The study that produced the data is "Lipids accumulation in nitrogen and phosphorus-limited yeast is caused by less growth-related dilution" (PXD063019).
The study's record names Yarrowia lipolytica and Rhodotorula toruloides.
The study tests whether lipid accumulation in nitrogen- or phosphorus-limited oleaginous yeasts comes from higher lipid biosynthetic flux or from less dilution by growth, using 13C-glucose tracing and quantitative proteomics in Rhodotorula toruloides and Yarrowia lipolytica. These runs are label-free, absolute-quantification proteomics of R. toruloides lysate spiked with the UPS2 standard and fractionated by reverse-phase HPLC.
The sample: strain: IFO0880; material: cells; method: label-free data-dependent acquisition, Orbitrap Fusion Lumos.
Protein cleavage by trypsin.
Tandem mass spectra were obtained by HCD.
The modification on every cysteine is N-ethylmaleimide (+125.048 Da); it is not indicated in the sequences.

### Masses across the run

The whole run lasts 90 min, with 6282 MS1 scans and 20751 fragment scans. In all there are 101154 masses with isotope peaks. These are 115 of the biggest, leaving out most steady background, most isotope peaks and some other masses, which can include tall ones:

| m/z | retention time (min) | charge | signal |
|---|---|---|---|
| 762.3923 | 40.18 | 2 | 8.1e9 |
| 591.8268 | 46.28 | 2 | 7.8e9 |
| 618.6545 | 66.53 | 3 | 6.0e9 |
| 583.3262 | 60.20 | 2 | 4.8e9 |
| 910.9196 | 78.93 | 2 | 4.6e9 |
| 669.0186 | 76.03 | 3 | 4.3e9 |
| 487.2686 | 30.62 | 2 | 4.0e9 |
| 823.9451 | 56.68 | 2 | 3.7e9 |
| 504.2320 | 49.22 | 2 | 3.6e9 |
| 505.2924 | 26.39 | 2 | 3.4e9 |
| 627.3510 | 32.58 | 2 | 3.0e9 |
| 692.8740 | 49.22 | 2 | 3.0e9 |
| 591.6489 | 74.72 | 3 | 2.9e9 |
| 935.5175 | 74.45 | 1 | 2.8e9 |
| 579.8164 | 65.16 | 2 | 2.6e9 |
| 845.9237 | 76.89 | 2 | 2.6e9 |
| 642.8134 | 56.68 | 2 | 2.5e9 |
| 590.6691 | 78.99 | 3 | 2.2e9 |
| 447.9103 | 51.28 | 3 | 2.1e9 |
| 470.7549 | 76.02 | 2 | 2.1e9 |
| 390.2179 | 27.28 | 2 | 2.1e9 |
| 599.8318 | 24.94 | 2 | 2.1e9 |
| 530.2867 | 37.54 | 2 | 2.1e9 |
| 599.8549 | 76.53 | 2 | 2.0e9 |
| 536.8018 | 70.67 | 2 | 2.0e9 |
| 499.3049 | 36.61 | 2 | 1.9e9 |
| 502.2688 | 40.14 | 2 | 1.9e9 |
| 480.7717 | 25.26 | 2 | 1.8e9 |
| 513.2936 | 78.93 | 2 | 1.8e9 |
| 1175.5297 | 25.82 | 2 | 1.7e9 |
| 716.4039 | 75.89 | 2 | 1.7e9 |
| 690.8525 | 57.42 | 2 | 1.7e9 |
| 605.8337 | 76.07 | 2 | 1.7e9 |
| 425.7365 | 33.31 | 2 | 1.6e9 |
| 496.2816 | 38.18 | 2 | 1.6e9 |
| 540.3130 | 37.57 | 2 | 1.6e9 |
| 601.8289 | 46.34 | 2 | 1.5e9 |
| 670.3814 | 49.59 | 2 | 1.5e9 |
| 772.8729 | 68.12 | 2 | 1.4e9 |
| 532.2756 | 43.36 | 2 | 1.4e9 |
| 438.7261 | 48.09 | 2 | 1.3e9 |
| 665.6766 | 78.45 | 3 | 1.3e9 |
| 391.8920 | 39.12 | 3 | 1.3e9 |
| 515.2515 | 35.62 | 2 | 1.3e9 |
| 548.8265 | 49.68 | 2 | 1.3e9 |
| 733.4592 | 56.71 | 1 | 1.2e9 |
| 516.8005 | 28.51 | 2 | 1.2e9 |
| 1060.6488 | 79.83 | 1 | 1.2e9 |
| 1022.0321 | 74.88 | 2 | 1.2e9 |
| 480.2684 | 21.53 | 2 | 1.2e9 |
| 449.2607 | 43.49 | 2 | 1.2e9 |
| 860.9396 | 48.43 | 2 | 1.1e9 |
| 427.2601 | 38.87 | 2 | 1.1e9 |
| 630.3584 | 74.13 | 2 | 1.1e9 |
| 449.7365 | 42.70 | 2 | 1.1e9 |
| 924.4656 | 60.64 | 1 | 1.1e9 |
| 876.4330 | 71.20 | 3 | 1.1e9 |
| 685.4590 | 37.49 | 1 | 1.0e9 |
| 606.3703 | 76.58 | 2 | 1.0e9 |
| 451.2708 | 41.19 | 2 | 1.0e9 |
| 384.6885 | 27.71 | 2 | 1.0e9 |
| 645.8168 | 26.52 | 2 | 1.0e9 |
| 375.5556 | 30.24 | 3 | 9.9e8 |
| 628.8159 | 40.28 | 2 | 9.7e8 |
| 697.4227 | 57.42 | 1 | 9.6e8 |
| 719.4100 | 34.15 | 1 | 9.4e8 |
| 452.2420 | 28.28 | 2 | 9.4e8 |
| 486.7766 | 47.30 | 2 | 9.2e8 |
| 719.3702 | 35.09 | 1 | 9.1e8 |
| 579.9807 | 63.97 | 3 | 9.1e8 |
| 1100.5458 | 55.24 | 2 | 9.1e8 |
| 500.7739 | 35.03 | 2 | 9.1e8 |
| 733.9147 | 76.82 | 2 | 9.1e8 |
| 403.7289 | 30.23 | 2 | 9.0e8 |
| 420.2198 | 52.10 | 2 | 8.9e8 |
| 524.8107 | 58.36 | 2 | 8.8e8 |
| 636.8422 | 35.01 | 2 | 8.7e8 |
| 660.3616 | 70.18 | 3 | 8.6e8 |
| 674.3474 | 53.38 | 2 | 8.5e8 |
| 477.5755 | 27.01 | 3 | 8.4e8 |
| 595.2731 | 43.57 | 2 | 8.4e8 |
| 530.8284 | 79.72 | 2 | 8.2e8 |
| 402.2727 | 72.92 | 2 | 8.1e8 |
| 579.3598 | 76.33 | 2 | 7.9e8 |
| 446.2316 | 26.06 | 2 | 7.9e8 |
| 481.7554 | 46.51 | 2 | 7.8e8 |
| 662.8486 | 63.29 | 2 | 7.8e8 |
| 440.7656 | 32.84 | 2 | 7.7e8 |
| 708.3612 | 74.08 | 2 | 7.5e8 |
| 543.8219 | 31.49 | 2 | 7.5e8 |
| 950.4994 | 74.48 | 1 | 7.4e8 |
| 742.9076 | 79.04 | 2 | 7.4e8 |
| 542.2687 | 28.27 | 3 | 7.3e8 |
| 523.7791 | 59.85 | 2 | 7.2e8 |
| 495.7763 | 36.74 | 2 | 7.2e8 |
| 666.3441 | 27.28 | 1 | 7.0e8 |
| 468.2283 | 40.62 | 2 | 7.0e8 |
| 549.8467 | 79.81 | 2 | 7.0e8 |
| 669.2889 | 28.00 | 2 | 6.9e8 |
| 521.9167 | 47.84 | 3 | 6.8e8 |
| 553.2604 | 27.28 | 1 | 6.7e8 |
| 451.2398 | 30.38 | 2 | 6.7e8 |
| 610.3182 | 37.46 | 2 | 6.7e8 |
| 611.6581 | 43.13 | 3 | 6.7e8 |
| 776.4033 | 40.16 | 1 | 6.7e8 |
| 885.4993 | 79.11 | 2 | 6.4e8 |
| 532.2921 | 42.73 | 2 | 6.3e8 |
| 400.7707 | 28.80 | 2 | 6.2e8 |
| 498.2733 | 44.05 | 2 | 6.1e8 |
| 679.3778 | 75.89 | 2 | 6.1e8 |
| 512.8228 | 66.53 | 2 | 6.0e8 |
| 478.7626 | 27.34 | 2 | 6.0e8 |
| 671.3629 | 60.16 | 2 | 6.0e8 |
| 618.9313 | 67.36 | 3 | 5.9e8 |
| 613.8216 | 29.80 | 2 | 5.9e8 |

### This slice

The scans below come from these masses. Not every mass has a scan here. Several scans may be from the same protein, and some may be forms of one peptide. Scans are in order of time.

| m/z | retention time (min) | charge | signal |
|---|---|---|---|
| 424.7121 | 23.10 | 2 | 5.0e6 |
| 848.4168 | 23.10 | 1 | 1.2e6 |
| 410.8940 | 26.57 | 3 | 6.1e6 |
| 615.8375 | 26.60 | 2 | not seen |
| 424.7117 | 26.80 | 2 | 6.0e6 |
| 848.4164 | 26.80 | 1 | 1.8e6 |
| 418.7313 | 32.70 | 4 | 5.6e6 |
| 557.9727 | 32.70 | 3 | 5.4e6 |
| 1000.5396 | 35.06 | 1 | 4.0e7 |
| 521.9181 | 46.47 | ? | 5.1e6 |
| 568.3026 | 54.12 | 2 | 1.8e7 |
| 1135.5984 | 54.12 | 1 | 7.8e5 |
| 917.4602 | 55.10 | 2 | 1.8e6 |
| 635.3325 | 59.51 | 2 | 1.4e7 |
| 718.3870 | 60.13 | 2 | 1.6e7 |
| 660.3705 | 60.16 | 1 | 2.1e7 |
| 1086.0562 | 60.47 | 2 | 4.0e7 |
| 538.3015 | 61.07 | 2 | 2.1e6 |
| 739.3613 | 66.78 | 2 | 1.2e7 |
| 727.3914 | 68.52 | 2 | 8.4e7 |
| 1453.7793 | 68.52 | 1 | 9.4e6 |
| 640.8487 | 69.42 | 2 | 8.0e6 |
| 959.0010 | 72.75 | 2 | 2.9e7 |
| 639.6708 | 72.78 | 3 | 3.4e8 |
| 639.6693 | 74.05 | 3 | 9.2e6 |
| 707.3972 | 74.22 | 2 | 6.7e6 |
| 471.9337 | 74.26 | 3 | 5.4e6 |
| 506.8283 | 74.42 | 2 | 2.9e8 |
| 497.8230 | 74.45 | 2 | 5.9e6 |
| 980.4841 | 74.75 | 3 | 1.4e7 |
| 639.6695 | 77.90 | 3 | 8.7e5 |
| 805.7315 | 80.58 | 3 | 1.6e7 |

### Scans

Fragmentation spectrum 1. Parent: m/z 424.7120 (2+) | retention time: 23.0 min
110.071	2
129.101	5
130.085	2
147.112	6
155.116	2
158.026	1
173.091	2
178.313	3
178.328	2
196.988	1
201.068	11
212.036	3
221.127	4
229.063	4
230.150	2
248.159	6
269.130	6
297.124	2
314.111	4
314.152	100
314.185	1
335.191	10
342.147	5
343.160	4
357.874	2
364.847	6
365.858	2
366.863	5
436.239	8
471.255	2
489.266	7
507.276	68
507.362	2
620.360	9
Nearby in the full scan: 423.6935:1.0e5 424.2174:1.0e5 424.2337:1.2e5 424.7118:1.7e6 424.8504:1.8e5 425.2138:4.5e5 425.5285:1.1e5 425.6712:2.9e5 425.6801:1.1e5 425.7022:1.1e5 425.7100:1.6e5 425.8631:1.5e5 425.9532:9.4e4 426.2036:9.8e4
Best candidate: CIATSTK
Confidence: 99%
From: RHTO0S22e02014g1_1 (RHTO0S_22e02014g, A0A061BGF8)
Annotation:
mz,ion
129.101,y1-H2O
130.085,y1-NH3
147.112,y1
173.091,int. AT
201.068,a1
230.150,y2-H2O
248.159,y2
314.152,a2
335.191,y3
342.147,b2
436.239,y4
489.266,y5-H2O
507.276,y5
620.360,y6

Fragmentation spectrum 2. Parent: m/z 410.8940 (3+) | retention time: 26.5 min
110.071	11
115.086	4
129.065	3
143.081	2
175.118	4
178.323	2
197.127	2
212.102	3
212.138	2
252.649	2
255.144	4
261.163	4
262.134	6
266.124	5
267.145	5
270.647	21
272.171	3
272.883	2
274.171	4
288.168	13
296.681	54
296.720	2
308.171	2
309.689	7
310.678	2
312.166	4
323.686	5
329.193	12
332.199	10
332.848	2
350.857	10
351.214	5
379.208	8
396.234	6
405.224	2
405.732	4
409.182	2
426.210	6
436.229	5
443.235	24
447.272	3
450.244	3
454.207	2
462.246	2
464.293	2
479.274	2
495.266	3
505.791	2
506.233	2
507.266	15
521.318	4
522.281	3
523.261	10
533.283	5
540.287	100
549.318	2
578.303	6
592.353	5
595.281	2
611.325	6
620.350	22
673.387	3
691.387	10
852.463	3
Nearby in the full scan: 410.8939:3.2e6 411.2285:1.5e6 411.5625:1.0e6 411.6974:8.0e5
Best candidate: AGIHQIAPNGPR
Confidence: 99%
From: BY PROTMAP: gi|472586019|gb|EMS23561.1| alpha/beta hydrolase, N-terminal domain protein [Rhodosporidium toruloides NP11] gi|647395579|emb|CDR37105.1| RHTO0S02e10836g1_1 [Rhodosporidium toruloides] (FGENESH: predicted gene_1.110, A0A0K3C3U6)
Annotation:
mz,ion
110.071,immonium H
129.065,b2
175.118,y1
212.102,int. PN
255.144,y2-NH3
262.134,y5-NH3^2
266.124,int. HQ
270.647,y5^2
272.171,y2
308.171,int. GIH
310.678,b6^2
312.166,y3-NH3
329.193,y3
351.214,a4
379.208,b4
426.210,y4-NH3
436.229,int. GIHQ
443.235,y4
450.244,int. HQIA
479.274,a5
495.266,y9^2
507.266,b5
523.261,y5-NH3
540.287,y5
592.353,a6
611.325,y6
620.350,b6
691.387,b7
852.463,y8

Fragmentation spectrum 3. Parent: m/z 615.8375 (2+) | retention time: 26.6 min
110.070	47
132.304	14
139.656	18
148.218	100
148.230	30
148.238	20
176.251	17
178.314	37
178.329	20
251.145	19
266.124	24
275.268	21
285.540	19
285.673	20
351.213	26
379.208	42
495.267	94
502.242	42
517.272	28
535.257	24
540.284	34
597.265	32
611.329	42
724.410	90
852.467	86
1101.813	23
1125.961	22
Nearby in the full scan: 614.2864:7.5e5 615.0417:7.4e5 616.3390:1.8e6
Same neutral mass as scan 2, at another charge and at about the same time. Shared peaks include scan 2's b4, y5, y6, y8 and y9^2.
Best candidate: AGIHQIAPNGPR
Confidence: 90%
From: BY PROTMAP: gi|472586019|gb|EMS23561.1| alpha/beta hydrolase, N-terminal domain protein [Rhodosporidium toruloides NP11] gi|647395579|emb|CDR37105.1| RHTO0S02e10836g1_1 [Rhodosporidium toruloides] (FGENESH: predicted gene_1.110, A0A0K3C3U6)
Annotation:
mz,ion
110.070,immonium H
266.124,int. HQ
351.213,a4
379.208,b4
495.267,y9^2
540.284,y5
611.329,y6
724.410,y7
852.467,y8

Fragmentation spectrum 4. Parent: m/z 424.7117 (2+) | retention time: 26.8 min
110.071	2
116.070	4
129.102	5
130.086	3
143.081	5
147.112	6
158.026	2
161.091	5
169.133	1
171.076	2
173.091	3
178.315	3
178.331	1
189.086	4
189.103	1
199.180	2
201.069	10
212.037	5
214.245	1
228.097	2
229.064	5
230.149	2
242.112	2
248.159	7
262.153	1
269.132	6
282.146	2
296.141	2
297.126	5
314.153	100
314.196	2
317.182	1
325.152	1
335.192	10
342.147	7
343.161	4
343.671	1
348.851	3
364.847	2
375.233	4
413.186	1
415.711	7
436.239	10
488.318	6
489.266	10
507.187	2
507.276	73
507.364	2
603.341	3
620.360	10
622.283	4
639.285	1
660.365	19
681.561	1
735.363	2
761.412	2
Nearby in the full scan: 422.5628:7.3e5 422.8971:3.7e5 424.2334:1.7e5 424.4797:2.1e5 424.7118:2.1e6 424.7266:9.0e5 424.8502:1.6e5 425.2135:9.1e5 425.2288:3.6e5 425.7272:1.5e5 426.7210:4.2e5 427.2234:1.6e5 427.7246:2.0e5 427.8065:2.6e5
The same precursor as scan 1, but 4 min later. The peaks in common include scan 1's b2, y1, y2, y3, y4, y5 and y6.
Best candidate: CIATSTK
Confidence: 99%
From: RHTO0S22e02014g1_1 (RHTO0S_22e02014g, A0A061BGF8)
Annotation:
mz,ion
129.102,y1-H2O
130.086,y1-NH3
147.112,y1
161.091,int. TS-CO
171.076,int. TS-H2O
173.091,int. AT
189.086,int. TS
201.069,a1
230.149,y2-H2O
248.159,y2
314.153,a2
317.182,y3-H2O
335.192,y3
342.147,b2
413.186,b3
415.711,prec-H2O^2
436.239,y4
489.266,y5-H2O
507.276,y5
620.360,y6

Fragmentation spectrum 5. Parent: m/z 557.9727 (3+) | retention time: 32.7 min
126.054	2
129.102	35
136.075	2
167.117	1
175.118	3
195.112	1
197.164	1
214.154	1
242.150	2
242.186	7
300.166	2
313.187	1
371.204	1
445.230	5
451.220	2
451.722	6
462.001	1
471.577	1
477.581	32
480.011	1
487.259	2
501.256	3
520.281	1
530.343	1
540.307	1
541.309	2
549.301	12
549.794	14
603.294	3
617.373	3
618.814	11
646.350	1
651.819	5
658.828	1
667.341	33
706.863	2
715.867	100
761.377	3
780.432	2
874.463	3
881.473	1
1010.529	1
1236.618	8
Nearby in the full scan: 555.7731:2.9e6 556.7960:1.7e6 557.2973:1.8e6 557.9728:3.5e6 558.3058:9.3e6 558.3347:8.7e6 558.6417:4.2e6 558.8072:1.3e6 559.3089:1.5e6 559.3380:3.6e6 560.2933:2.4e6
Best candidate: LKPPPEETYSLNRK
Confidence: 99%
From: Pre-rRNA processing protein Mrd1 (Rt10032_c15g5484, A0A511KM98)
Annotation:
mz,ion
129.102,y1-H2O
136.075,immonium Y
167.117,int. PP-CO
195.112,int. PP
242.186,b2
445.230,y11^3
477.581,y12^3
520.281,y13^3
530.343,y4
617.373,y5
618.814,y10^2
658.828,y11-NH3^2
667.341,y11^2
706.863,y12-H2O^2
715.867,y12^2
780.432,y6
874.463,b8-H2O
881.473,y7
1010.529,y8
1236.618,y10

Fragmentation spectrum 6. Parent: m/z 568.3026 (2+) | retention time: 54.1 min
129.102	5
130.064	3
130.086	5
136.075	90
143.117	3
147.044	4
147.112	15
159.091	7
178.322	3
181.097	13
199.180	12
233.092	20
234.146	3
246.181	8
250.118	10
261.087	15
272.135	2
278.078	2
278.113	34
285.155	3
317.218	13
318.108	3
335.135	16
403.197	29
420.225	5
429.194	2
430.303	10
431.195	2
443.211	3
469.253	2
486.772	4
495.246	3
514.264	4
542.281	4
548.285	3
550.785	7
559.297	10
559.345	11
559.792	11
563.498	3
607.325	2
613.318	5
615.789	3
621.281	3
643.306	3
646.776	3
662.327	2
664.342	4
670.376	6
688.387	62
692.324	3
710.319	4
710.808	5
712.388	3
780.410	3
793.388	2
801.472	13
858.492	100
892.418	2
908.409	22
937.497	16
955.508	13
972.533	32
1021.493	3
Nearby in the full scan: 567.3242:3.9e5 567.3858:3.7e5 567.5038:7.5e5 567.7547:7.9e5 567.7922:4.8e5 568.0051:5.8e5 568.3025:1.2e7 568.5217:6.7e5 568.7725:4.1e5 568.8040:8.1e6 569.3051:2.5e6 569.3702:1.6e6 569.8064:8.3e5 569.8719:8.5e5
Best candidate: YNGLEELAVK
Confidence: 99%
From: a variant or close relative of Pre-rRNA processing protein Mrd1 (Rt10032_c15g5484, A0A511KM98)
Annotation:
mz,ion
129.102,y1-H2O
130.086,y1-NH3
136.075,immonium Y
147.112,y1
246.181,y2
250.118,a2
261.087,b2-NH3
278.113,b2
285.155,int. NGL
317.218,y3
318.108,b3-NH3
335.135,b3
430.303,y4
431.195,b4-NH3
443.211,int. EELA
486.772,y9^2
559.297,prec-H2O^2
559.345,y5
559.792,prec-NH3^2
670.376,y6-H2O
688.387,y6
801.472,y7
858.492,y8
955.508,y9-NH3
972.533,y9

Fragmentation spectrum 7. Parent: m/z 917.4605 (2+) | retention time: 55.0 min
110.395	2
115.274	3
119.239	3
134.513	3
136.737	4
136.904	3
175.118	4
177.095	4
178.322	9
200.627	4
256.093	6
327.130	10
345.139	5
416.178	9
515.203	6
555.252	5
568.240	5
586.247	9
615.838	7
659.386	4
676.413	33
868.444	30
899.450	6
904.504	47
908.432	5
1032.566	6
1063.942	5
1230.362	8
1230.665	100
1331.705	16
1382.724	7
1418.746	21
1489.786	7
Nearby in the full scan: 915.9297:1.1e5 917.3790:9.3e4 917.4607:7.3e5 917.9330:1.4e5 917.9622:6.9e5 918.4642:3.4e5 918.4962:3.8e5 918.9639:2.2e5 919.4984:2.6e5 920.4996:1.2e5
Best candidate: DASAASTPTQPMPPPPLR
Confidence: 90%
From: BY PROTMAP: gi|342321538|gb|EGU13471.1| Pirin domain-containing protein [Rhodotorula glutinis ATCC 204091] (FGENESH: predicted gene_8.289, A0A0K3CHY7)
Annotation:
mz,ion
175.118,y1
256.093,b3-H2O
327.130,b4-H2O
345.139,b4
416.178,b5
586.247,b7-H2O
615.838,y11^2
659.386,y6-NH3
676.413,y6
904.504,y8
1032.566,y9
1230.665,y11
1331.705,y12
1418.746,y13
1489.786,y14

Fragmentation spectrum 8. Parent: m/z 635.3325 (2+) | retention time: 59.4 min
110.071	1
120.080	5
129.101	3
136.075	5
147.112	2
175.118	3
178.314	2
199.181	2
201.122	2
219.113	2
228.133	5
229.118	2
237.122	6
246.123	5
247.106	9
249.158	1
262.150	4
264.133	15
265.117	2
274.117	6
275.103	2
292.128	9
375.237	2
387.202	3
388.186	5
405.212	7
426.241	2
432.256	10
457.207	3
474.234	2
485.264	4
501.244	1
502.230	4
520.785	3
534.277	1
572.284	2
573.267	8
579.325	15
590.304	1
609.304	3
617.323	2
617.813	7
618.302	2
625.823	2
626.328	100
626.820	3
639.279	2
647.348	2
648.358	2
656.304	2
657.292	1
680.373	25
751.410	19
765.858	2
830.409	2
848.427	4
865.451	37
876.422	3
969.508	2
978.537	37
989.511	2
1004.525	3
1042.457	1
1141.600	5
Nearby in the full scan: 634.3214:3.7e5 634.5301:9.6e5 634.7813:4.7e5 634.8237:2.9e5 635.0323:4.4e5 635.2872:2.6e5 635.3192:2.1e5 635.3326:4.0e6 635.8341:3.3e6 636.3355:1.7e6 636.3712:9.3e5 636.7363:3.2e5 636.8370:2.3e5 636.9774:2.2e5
Best candidate: QYLNATFGLSR
Confidence: 99%
From: RHTO0S22e02014g1_1 (RHTO0S_22e02014g, A0A061BGF8)
Annotation:
mz,ion
120.080,immonium F
136.075,immonium Y
175.118,y1
201.122,int. LS
228.133,int. LN
262.150,y2
264.133,a2
274.117,b2-H2O
275.103,b2-NH3
292.128,b2
375.237,y3
387.202,b3-H2O
388.186,b3-NH3
405.212,b3
432.256,y4
501.244,b4-H2O
502.230,b4-NH3
572.284,b5-H2O
573.267,b5-NH3
579.325,y5
626.328,prec-H2O^2
626.820,prec-NH3^2
680.373,y6
751.410,y7
848.427,y8-NH3
865.451,y8
978.537,y9
1141.600,y10

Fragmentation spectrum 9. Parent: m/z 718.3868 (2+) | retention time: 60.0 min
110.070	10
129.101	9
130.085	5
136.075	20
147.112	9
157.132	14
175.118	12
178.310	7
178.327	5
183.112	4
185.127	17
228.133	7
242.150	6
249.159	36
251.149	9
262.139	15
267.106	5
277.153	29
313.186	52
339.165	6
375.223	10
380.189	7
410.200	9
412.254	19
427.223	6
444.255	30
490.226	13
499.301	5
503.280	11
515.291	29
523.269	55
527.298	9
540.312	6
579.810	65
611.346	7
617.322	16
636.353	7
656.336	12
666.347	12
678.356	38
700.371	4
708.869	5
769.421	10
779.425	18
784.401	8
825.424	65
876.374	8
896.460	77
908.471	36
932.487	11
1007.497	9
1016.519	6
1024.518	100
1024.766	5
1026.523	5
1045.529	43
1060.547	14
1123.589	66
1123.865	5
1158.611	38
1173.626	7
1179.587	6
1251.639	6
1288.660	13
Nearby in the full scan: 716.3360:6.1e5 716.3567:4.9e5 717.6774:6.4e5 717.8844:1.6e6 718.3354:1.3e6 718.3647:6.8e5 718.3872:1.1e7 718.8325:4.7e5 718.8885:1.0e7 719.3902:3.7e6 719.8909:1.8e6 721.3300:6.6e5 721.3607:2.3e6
Best candidate: ALQVQAFYAPTAR
Confidence: 99%
From: RHTO0S03e04060g1_1 (RHTO0S_03e04060g, A0A061ALV1)
Annotation:
mz,ion
136.075,immonium Y
157.132,a2
175.118,y1
185.127,b2
228.133,int. QV
242.150,int. LQ
313.186,b3
412.254,b4
444.255,y4
515.291,y5
540.312,b5
611.346,b6
617.322,y11-H2O^2
678.356,y6
825.424,y7
896.460,y8
1007.497,y9-NH3
1024.518,y9
1123.589,y10
1251.639,y11
Probable co-eluting peptide: YILHELYQLDK, charge 2, m/z 717.89; its peaks: y1 147.112, y2 262.139, b2 277.153, y3 375.223, y4 503.280, b4 527.298, b5 656.336, y5 666.347, b6 769.421, y6 779.425, y7 908.471, b7 932.487, y8 1045.529, b8 1060.547, y9 1158.611, b9 1173.626, b10 1288.660

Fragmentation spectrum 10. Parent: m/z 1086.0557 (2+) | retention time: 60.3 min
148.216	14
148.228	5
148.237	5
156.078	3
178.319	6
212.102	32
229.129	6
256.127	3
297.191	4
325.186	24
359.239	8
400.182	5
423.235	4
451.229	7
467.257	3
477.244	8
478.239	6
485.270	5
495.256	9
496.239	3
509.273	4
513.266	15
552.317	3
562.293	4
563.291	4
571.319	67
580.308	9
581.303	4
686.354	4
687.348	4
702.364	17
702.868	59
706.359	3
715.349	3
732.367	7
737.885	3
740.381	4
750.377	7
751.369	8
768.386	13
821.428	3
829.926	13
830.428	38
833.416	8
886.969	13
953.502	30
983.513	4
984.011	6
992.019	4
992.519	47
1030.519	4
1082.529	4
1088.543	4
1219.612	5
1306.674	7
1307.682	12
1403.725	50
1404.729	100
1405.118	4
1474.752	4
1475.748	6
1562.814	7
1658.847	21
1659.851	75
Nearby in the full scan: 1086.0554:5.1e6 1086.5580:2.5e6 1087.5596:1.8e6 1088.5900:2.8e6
Best candidate: STPNLPSAPPQQPGLDPDIAR
Confidence: 99%
From: Pre-mRNA processing factor 3 (PRP3)-domain containing protein (AAT19DRAFT_13441, A0A2T0AEI5)
Annotation:
mz,ion
229.129,y2-NH3
256.127,int. PSA
325.186,int. PNL
359.239,y3
400.182,b4
451.229,int. PPQQ
485.270,a5
495.256,b5-H2O
496.239,b5-NH3
509.273,int. PNLPS
513.266,b5
571.319,y5
580.308,int. PNLPSA
702.364,y13^2
737.885,y14^2
750.377,b8-H2O
768.386,b8
829.926,y16^2
953.502,y9
992.019,y19^2
1306.674,y12
1403.725,y13
1474.752,y14
1475.748,y14 isotope
1658.847,y16

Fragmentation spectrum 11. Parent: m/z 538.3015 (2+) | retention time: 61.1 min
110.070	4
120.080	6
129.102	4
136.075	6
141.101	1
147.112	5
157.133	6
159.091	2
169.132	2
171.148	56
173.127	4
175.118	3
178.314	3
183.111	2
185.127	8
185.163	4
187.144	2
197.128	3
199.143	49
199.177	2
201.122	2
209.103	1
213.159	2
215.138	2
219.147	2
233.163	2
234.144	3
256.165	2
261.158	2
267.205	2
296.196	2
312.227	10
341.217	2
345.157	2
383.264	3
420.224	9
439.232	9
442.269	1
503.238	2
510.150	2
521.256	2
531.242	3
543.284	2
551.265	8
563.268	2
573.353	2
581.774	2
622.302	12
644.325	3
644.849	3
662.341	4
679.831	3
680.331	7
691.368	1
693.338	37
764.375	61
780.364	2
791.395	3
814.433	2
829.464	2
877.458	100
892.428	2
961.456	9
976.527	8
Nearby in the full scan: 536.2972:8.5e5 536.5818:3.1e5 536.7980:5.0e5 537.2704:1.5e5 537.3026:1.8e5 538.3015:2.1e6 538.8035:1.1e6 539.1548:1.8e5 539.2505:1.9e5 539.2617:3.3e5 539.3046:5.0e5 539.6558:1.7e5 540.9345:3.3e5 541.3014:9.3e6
Best candidate: none found

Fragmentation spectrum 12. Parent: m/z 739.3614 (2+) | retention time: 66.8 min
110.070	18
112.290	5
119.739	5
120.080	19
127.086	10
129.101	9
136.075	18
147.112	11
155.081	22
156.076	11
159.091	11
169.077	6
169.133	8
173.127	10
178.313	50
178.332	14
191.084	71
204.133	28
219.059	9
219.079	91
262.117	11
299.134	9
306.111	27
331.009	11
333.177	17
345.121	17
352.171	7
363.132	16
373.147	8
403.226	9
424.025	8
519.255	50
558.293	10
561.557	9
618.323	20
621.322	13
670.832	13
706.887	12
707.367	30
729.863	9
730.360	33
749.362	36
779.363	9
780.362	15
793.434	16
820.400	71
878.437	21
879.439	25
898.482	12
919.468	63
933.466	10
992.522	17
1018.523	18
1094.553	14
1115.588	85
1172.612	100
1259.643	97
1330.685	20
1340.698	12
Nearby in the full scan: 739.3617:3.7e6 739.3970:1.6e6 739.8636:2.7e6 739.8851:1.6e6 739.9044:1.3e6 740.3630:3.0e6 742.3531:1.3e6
Best candidate: not identified

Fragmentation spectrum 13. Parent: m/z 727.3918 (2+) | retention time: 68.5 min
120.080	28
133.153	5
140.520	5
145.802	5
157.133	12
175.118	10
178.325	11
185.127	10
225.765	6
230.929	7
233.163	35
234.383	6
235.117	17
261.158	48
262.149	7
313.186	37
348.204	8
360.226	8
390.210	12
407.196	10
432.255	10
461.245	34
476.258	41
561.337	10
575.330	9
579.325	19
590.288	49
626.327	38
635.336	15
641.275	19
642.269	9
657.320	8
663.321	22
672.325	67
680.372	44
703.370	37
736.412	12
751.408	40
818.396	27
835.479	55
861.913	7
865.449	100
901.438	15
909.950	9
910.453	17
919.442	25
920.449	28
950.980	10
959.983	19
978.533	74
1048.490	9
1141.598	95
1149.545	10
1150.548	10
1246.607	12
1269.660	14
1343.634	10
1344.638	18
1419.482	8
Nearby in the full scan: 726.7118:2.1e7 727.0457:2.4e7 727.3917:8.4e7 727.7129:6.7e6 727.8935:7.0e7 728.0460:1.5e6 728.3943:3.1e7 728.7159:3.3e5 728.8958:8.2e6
Against scan 8, the neutral mass is about 184.12 Da heavier. Shared peaks include that scan's y2, y4, y5, y6, y7, y8, y9 and y10. Shifted by that mass: scan 8's b2 to 476.258 (b4 here).
Best candidate: LAQYLNATFGLSR
Confidence: 99%
From: RHTO0S22e02014g1_1 (RHTO0S_22e02014g, A0A061BGF8)
Annotation:
mz,ion
120.080,immonium F
157.133,a2
175.118,y1
185.127,b2
262.149,y2
313.186,b3
432.255,y4
476.258,b4
579.325,y5
626.327,y11-H2O^2
635.336,y11^2
680.372,y6
703.370,b6
751.408,y7
865.449,y8
978.533,y9
1141.598,y10
1269.660,y11

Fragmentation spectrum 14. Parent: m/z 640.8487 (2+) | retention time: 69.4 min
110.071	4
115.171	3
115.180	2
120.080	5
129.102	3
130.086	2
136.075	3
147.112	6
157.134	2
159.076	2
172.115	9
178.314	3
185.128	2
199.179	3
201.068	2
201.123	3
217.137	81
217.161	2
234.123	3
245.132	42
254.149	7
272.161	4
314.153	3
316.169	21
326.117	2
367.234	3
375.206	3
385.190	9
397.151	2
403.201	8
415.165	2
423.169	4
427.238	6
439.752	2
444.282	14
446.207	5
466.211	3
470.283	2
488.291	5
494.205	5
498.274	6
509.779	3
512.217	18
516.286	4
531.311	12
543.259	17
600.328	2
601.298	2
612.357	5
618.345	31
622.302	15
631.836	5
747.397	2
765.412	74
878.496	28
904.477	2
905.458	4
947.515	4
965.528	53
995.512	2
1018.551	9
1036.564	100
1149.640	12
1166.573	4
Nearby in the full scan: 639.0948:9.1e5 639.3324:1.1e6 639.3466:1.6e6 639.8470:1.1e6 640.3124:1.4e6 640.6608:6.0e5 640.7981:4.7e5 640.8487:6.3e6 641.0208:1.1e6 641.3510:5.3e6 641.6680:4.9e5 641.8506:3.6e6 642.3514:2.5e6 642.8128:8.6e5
Best candidate: MLASLFSSPTVK
Confidence: 99%
From: Proteophosphoglycan 5 (FGENESH: predicted gene_5.187, A0A0K3CHW7)
Annotation:
mz,ion
120.080,immonium F
129.102,y1-H2O
130.086,y1-NH3
147.112,y1
157.134,int. LA-CO
159.076,int. AS
185.128,int. LA
201.123,int. SL
217.137,a2
245.132,b2
254.149,int. LAS-H2O
272.161,int. LAS
316.169,b3
375.206,a4
385.190,b4-H2O
403.201,b4
439.752,y8^2
444.282,y4
488.291,a5
498.274,b5-H2O
509.779,y10-H2O^2
516.286,b5
531.311,y5
600.328,y6-H2O
618.345,y6
747.397,y7-H2O
765.412,y7
878.496,y8
947.515,y9-H2O
965.528,y9
1018.551,y10-H2O
1036.564,y10
1149.640,y11

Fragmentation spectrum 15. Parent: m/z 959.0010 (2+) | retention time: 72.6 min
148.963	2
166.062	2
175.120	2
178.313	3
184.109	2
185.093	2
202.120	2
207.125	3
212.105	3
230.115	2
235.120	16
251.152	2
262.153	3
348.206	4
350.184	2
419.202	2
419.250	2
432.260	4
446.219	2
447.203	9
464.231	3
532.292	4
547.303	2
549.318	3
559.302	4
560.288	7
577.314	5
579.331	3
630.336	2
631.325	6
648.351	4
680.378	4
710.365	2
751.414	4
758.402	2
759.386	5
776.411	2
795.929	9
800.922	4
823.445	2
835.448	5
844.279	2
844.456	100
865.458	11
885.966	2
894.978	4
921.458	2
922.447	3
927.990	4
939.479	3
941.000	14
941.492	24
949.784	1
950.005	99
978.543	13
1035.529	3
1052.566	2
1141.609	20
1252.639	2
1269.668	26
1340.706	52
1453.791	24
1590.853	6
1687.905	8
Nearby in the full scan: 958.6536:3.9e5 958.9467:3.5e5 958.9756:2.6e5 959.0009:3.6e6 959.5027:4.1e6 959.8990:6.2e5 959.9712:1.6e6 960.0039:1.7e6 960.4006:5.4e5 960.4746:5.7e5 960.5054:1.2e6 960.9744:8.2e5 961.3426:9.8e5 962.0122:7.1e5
Relative to scan 13, this peptide measures about 463.22 Da heavier. Recurring here: scan 13's y4, y5, y6, y7, y8, y9, y10 and y11. Moved by the same mass: that scan's b2 to 648.351 (b6 here), b3 to 776.411 (b7 here), b4 to 939.479 (b8 here).
Best candidate: QTPHLAQYLNATFGLSR
Confidence: 99%
From: RHTO0S22e02014g1_1 (RHTO0S_22e02014g, A0A061BGF8)
Annotation:
mz,ion
175.120,y1
202.120,a2
207.125,int. PH-CO
212.105,b2-H2O
230.115,b2
235.120,int. PH
251.152,int. HL
262.153,y2
348.206,int. PHL
432.260,y4
446.219,b4-H2O
447.203,b4-NH3
464.231,b4
547.303,int. PHLAQ
549.318,a5
559.302,b5-H2O
560.288,b5-NH3
577.314,b5
579.331,y5
630.336,b6-H2O
631.325,b6-NH3
648.351,b6
680.378,y6
710.365,int. PHLAQY
751.414,y7
758.402,b7-H2O
759.386,b7-NH3
776.411,b7
795.929,y14^2
835.448,y15-H2O^2
844.456,y15^2
865.458,y8
894.978,y16^2
921.458,b8-H2O
922.447,b8-NH3
939.479,b8
950.005,prec-H2O^2
978.543,y9
1035.529,b9-NH3
1052.566,b9
1141.609,y10
1252.639,y11-NH3
1269.668,y11
1340.706,y12
1453.791,y13
1590.853,y14
1687.905,y15

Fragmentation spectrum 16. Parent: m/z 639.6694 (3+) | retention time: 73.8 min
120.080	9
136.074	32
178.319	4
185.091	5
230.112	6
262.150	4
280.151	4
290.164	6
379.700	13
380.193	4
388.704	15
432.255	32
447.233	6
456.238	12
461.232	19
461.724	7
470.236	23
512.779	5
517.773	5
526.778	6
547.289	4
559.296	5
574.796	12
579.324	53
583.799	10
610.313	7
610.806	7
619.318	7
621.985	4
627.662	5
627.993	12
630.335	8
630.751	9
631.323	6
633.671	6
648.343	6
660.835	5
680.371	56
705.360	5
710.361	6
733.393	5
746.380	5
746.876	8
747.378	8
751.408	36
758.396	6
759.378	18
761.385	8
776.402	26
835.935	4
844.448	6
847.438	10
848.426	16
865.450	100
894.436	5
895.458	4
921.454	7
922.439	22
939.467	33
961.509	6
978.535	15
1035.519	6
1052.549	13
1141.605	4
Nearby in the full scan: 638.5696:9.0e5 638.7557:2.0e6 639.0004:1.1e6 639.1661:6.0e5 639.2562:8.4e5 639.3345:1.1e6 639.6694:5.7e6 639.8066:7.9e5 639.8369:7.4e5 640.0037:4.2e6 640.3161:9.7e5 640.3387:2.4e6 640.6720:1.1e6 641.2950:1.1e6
Same neutral mass as scan 15, at another charge. Shared peaks include scan 15's y4, y5, y6, y7, y8, y9, y10 and y15^2.
Best candidate: QTPHLAQYLNATFGLSR
Confidence: 99%
From: RHTO0S22e02014g1_1 (RHTO0S_22e02014g, A0A061BGF8)
Annotation:
mz,ion
120.080,immonium F
136.074,immonium Y
230.112,b2
262.150,y2
280.151,b5-H2O^2
290.164,y5^2
379.700,b7-H2O^2
380.193,b7-NH3^2
388.704,b7^2
432.255,y4
461.232,b8-H2O^2
461.724,b8-NH3^2
470.236,b8^2
517.773,b9-H2O^2
526.778,b9^2
559.296,b5-H2O
574.796,b10-H2O^2
579.324,y5
583.799,b10^2
610.313,b11-H2O^2
610.806,b11-NH3^2
619.318,b11^2
630.335,b6-H2O
631.323,b6-NH3
633.671,prec-H2O^3
648.343,b6
660.835,b12-H2O^2
680.371,y6
710.361,int. PHLAQY
733.393,y7-H2O
751.408,y7
758.396,b7-H2O
759.378,b7-NH3
776.402,b7
835.935,y15-NH3^2
844.448,y15^2
847.438,y8-H2O
848.426,y8-NH3
865.450,y8
921.454,b8-H2O
922.439,b8-NH3
939.467,b8
961.509,y9-NH3
978.535,y9
1035.519,b9-NH3
1052.549,b9
1141.605,y10

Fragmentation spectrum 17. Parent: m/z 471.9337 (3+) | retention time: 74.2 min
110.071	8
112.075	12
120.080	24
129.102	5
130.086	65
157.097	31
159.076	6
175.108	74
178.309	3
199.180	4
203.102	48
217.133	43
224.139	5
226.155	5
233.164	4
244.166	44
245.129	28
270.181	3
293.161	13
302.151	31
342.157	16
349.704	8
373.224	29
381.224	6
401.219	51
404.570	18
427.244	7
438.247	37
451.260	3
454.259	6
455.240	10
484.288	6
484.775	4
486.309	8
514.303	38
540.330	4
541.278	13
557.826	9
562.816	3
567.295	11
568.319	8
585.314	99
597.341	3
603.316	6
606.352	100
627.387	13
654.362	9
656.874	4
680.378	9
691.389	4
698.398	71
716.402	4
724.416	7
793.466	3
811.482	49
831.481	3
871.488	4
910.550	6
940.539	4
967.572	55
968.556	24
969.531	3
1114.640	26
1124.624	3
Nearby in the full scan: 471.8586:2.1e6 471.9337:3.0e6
Best candidate: TTPFGVILFGHPK
Confidence: 99%
From: ATP-dependent DNA helicase II subunit 2 (KU80, A0A059XCF6)
Annotation:
mz,ion
110.071,immonium H
120.080,immonium F
129.102,y1-H2O
130.086,y1-NH3
157.097,int. GV
175.108,a2
203.102,b2
217.133,int. PF-CO
226.155,y2-H2O
244.166,y2
245.129,int. PF
270.181,int. GVI
293.161,y5^2
302.151,int. PFG
342.157,int. FGH
349.704,y6^2
381.224,y3
401.219,int. PFGV
404.570,y11^3
438.247,y4
455.240,int. LFGH
484.288,y9^2
514.303,int. PFGVI
557.826,y10^2
585.314,y5
603.316,b6
606.352,y11^2
627.387,int. PFGVIL
656.874,y12^2
698.398,y6
716.402,b7
811.482,y7
910.550,y8
967.572,y9
1114.640,y10

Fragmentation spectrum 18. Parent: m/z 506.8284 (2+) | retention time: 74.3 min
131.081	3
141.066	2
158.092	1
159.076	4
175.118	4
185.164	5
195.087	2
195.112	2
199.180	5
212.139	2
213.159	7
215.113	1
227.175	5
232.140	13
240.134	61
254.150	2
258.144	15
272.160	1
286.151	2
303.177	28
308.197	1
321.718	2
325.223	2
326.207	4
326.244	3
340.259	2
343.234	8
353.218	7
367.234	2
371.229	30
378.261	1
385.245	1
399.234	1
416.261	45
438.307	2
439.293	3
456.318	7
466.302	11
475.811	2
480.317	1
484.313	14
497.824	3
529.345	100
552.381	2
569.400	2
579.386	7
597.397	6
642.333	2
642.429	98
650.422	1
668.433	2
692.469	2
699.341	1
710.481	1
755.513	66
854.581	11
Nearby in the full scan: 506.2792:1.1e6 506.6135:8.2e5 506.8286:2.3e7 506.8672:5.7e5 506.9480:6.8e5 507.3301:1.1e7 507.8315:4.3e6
Best candidate: GTVLILLAGR
Confidence: 99%
From: RHTO0S22e02014g1_1 (RHTO0S_22e02014g, A0A061BGF8)
Annotation:
mz,ion
131.081,a2
141.066,b2-H2O
158.092,y1-NH3
159.076,b2
175.118,y1
185.164,int. VL-CO
199.180,int. LI-CO
213.159,int. VL
215.113,y2-NH3
227.175,int. LI
232.140,y2
240.134,b3-H2O
258.144,b3
286.151,y3-NH3
303.177,y3
321.718,y6^2
326.244,int. VLI
340.259,int. LIL
343.234,a4
353.218,b4-H2O
371.229,b4
378.261,y7^2
399.234,y4-NH3
416.261,y4
456.318,a5
466.302,b5-H2O
484.313,b5
497.824,prec-H2O^2
529.345,y5
569.400,a6
579.386,b6-H2O
597.397,b6
642.429,y6
692.469,b7-H2O
710.481,b7
755.513,y7
854.581,y8

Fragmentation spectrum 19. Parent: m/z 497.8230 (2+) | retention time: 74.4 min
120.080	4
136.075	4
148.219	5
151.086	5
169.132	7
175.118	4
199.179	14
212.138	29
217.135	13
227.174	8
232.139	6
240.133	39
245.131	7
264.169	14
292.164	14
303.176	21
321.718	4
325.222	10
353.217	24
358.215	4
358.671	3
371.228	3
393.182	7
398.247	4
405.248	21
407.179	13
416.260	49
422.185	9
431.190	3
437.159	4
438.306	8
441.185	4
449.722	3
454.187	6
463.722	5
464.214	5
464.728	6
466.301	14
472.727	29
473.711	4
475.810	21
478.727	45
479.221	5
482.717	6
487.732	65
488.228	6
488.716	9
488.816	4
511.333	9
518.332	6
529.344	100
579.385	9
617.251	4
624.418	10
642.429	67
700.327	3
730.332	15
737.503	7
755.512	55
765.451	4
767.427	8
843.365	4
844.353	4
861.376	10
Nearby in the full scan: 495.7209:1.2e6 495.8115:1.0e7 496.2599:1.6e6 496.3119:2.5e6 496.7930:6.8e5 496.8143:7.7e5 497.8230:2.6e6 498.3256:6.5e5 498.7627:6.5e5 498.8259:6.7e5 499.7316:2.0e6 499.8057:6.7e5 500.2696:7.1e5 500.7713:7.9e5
Against scan 18, this peptide measures about 18.01 Da lighter. Shared peaks include that scan's y1, y2, y3, y4, y5, y6, y6^2 and y7. Shifted by that mass: scan 18's b3 to 240.133, b4 to 353.217, b5 to 466.301, b6 to 579.385.
Best candidate: GT[-18.0106]VLILLAGR
Confidence: 90%
From: RHTO0S22e02014g1_1 (RHTO0S_22e02014g, A0A061BGF8)
Annotation:
mz,ion
175.118,y1
199.179,int. LI-CO
212.138,a3
227.174,int. LI
232.139,y2
240.133,b3
303.176,y3
321.718,y6^2
325.222,a4
353.217,b4
398.247,y4-H2O
416.260,y4
438.306,a5
466.301,b5
488.816,prec-H2O^2
529.344,y5
579.385,b6
642.429,y6
755.512,y7

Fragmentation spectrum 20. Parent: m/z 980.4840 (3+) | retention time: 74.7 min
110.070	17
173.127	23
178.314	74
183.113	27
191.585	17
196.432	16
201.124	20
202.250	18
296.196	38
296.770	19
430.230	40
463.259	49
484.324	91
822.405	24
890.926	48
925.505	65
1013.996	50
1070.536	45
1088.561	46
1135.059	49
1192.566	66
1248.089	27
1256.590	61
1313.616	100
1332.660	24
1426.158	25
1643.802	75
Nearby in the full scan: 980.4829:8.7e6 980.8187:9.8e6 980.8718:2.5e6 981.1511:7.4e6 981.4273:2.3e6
Best candidate: VTLNQDEIFVHPVDEDYPTQDPVLR
Confidence: 99%
From: Proteophosphoglycan 5 (FGENESH: predicted gene_5.187, A0A0K3CHW7)
Annotation:
mz,ion
110.070,immonium H
173.127,a2
183.113,b2-H2O
201.124,b2
296.196,b3-H2O
463.259,y8^2
484.324,y4
822.405,y14^2
890.926,y15^2
925.505,y8
1013.996,y17^2
1070.536,y18^2
1088.561,y9
1135.059,y19^2
1192.566,y20^2
1248.089,y21-NH3^2
1256.590,y21^2
1313.616,y22^2
1332.660,y11
1643.802,y14

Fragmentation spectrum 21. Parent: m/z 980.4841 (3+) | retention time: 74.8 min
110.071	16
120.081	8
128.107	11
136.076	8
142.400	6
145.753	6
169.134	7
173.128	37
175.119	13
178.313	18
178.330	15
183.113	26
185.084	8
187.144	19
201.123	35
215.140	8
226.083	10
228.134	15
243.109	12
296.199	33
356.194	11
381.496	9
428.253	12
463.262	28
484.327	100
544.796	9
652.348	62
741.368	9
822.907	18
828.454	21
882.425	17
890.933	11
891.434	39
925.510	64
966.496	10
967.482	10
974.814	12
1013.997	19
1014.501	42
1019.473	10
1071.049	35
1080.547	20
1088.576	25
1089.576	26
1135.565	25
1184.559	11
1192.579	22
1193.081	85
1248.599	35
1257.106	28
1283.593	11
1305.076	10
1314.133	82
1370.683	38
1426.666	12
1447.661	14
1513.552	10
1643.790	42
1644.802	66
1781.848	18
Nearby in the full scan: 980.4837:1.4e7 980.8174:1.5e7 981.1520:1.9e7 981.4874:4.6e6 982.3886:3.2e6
Same precursor as scan 20 and at about the same time. Shared peaks include scan 20's y4, y8, y8^2, y9, y14, y15^2, y17^2 and y20^2.
Best candidate: VTLNQDEIFVHPVDEDYPTQDPVLR
Confidence: 99%
From: Proteophosphoglycan 5 (FGENESH: predicted gene_5.187, A0A0K3CHW7)
Annotation:
mz,ion
110.071,immonium H
120.081,immonium F
136.076,immonium Y
173.128,a2
175.119,y1
183.113,b2-H2O
201.123,b2
296.199,b3-H2O
356.194,int. LNQ
428.253,b4
463.262,y8^2
484.327,y4
544.796,y9^2
828.454,y7
882.425,y15-NH3^2
890.933,y15^2
925.510,y8
974.814,prec-NH3^3
1013.997,y17^2
1014.501,y17^2 isotope
1088.576,y9
1089.576,y9 isotope
1192.579,y20^2
1447.661,y12
1643.790,y14
1644.802,y14 isotope

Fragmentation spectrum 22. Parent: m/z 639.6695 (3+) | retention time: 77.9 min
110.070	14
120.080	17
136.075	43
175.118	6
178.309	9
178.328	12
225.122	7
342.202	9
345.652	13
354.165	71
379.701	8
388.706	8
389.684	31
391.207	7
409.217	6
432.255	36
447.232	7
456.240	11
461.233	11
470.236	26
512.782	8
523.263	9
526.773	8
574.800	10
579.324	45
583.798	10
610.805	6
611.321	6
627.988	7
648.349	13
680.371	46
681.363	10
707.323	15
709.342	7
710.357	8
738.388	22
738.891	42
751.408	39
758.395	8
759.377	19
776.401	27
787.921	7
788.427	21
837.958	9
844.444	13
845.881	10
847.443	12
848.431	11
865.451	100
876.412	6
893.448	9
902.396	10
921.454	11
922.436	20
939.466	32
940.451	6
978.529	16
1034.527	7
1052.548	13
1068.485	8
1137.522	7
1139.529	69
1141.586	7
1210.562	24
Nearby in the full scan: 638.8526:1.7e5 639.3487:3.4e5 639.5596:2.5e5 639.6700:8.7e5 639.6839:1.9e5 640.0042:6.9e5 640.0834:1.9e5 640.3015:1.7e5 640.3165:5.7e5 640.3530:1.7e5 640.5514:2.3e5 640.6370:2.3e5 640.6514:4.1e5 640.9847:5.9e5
Same precursor as scan 16, but 4 min later. Recurring here: scan 16's y4, y5, y6, y7, y8, y9, y10 and y15^2.
Best candidate: QTPHLAQYLNATFGLSR
Confidence: 99%
From: RHTO0S22e02014g1_1 (RHTO0S_22e02014g, A0A061BGF8)
Annotation:
mz,ion
110.070,immonium H
120.080,immonium F
136.075,immonium Y
175.118,y1
379.701,b7-H2O^2
388.706,b7^2
432.255,y4
461.233,b8-H2O^2
470.236,b8^2
526.773,b9^2
574.800,b10-H2O^2
579.324,y5
583.798,b10^2
610.805,b11-NH3^2
648.349,b6
680.371,y6
710.357,int. PHLAQY
751.408,y7
758.395,b7-H2O
759.377,b7-NH3
776.401,b7
844.444,y15^2
847.443,y8-H2O
848.431,y8-NH3
865.451,y8
921.454,b8-H2O
922.436,b8-NH3
939.466,b8
978.529,y9
1052.548,b9
1141.586,y10

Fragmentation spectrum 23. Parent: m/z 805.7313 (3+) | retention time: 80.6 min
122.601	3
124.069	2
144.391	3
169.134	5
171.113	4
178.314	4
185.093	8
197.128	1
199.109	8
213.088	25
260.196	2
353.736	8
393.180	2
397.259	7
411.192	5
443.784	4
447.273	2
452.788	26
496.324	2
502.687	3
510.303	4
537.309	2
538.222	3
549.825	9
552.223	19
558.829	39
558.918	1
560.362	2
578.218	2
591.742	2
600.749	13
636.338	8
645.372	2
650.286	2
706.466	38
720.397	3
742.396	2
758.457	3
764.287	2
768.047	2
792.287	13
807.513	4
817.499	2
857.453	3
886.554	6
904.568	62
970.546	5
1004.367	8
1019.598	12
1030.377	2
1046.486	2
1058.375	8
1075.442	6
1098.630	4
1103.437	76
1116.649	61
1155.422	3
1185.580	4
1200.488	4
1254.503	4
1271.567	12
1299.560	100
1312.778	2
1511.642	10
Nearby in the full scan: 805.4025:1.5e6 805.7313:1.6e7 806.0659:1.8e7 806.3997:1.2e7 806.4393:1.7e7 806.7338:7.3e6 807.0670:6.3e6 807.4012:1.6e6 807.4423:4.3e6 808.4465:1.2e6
Best candidate: CCTPHPDVPVPDPTPLVHLK
Confidence: 99%
From: Proteophosphoglycan 5 (FGENESH: predicted gene_5.187, A0A0K3CHW7)
Annotation:
mz,ion
169.134,int. VP-CO
171.113,int. TP-CO
185.093,int. PD-CO
197.128,int. VP
199.109,int. TP
213.088,int. PD
260.196,y2
353.736,y6^2
397.259,y3
411.192,int. PDPT
443.784,y8-H2O^2
447.273,int. PLVH
452.788,y8^2
496.324,y4
502.687,b7^2
510.303,y9^2
549.825,y10-H2O^2
552.223,b8^2
558.829,y10^2
560.362,int. PLVHL
591.742,b9-H2O^2
600.749,b9^2
645.372,int. PTPLVH
650.286,b10^2
706.466,y6
764.287,a5
792.287,b5
807.513,y7
886.554,y8-H2O
904.568,y8
1004.367,b7
1019.598,y9
1075.442,a8
1098.630,y10-H2O
1103.437,b8
1116.649,y10
1200.488,b9
1271.567,a10
1299.560,b10
1312.778,y12
1511.642,b12

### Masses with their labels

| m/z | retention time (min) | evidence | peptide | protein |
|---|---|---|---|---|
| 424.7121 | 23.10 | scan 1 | CIATSTK | RHTO0S22e02014g1_1 (A0A061BGF8) |
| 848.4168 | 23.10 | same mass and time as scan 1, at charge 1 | CIATSTK | RHTO0S22e02014g1_1 (A0A061BGF8) |
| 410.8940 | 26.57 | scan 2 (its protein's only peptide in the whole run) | AGIHQIAPNGPR | BY PROTMAP: gi|472586019|gb|EMS23561.1| alpha/beta hydrolase, N-terminal domain protein [Rhodosporidium toruloides NP11] gi|647395579|emb|CDR37105.1| RHTO0S02e10836g1_1 [Rhodosporidium toruloides] (A0A0K3C3U6) (rests on one peptide) |
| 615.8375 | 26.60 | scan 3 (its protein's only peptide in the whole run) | AGIHQIAPNGPR | BY PROTMAP: gi|472586019|gb|EMS23561.1| alpha/beta hydrolase, N-terminal domain protein [Rhodosporidium toruloides NP11] gi|647395579|emb|CDR37105.1| RHTO0S02e10836g1_1 [Rhodosporidium toruloides] (A0A0K3C3U6) (rests on one peptide) |
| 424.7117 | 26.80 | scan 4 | CIATSTK | RHTO0S22e02014g1_1 (A0A061BGF8) |
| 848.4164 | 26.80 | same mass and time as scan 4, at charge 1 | CIATSTK | RHTO0S22e02014g1_1 (A0A061BGF8) |
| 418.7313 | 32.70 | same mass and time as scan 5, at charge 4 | LKPPPEETYSLNRK | Pre-rRNA processing protein Mrd1 (A0A511KM98) |
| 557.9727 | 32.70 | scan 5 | LKPPPEETYSLNRK | Pre-rRNA processing protein Mrd1 (A0A511KM98) |
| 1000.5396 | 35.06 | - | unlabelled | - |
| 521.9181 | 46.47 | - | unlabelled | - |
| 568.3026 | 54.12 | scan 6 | YNGLEELAVK | a variant or close relative of Pre-rRNA processing protein Mrd1 (A0A511KM98) |
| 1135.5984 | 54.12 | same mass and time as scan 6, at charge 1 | YNGLEELAVK | a variant or close relative of Pre-rRNA processing protein Mrd1 (A0A511KM98) |
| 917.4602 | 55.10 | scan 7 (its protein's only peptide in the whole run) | DASAASTPTQPMPPPPLR | BY PROTMAP: gi|342321538|gb|EGU13471.1| Pirin domain-containing protein [Rhodotorula glutinis ATCC 204091] (A0A0K3CHY7) (rests on one peptide) |
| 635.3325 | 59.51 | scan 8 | QYLNATFGLSR | RHTO0S22e02014g1_1 (A0A061BGF8) |
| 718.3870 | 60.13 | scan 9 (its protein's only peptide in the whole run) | ALQVQAFYAPTAR | RHTO0S03e04060g1_1 (A0A061ALV1) (rests on one peptide) |
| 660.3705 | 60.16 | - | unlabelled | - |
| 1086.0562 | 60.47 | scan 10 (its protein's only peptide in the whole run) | STPNLPSAPPQQPGLDPDIAR | Pre-mRNA processing factor 3 (PRP3)-domain containing protein (A0A2T0AEI5) (rests on one peptide) |
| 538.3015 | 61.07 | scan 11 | unlabelled | - |
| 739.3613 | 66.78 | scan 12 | unlabelled | - |
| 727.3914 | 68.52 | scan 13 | LAQYLNATFGLSR | RHTO0S22e02014g1_1 (A0A061BGF8) |
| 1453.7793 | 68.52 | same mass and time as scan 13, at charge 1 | LAQYLNATFGLSR | RHTO0S22e02014g1_1 (A0A061BGF8) |
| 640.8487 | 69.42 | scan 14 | MLASLFSSPTVK | Proteophosphoglycan 5 (A0A0K3CHW7) |
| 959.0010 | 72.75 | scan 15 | QTPHLAQYLNATFGLSR | RHTO0S22e02014g1_1 (A0A061BGF8) |
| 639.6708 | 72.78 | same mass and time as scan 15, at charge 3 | QTPHLAQYLNATFGLSR | RHTO0S22e02014g1_1 (A0A061BGF8) |
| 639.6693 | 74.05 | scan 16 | QTPHLAQYLNATFGLSR | RHTO0S22e02014g1_1 (A0A061BGF8) |
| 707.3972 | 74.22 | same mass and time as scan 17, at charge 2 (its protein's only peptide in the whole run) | TTPFGVILFGHPK | KU80 (rests on one peptide) |
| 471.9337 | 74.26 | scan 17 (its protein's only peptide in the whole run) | TTPFGVILFGHPK | KU80 (rests on one peptide) |
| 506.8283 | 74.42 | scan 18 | GTVLILLAGR | RHTO0S22e02014g1_1 (A0A061BGF8) |
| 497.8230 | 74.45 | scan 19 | GT[-18.0106]VLILLAGR | RHTO0S22e02014g1_1 (A0A061BGF8) |
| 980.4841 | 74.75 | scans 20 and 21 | VTLNQDEIFVHPVDEDYPTQDPVLR | Proteophosphoglycan 5 (A0A0K3CHW7) |
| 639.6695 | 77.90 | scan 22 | QTPHLAQYLNATFGLSR | RHTO0S22e02014g1_1 (A0A061BGF8) |
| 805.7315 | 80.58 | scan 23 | CCTPHPDVPVPDPTPLVHLK | Proteophosphoglycan 5 (A0A0K3CHW7) |

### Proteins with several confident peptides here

- Scans 1, 4, 8, 13, 15, 16, 18, 19 and 22: 5 peptides of RHTO0S22e02014g1_1 (RHTO0S_22e02014g, A0A061BGF8). These scans cover residues 75-84, 122-128 and 191-207 of its 216 residues.
- Scans 5 and 6: 2 peptides of Pre-rRNA processing protein Mrd1 (Rt10032_c15g5484, A0A511KM98) or of its close relatives.
- Scans 14, 20, 21 and 23: 3 peptides of Proteophosphoglycan 5 (FGENESH: predicted gene_5.187, A0A0K3CHW7). These scans cover residues 252-288 and 536-555 of its 722 residues.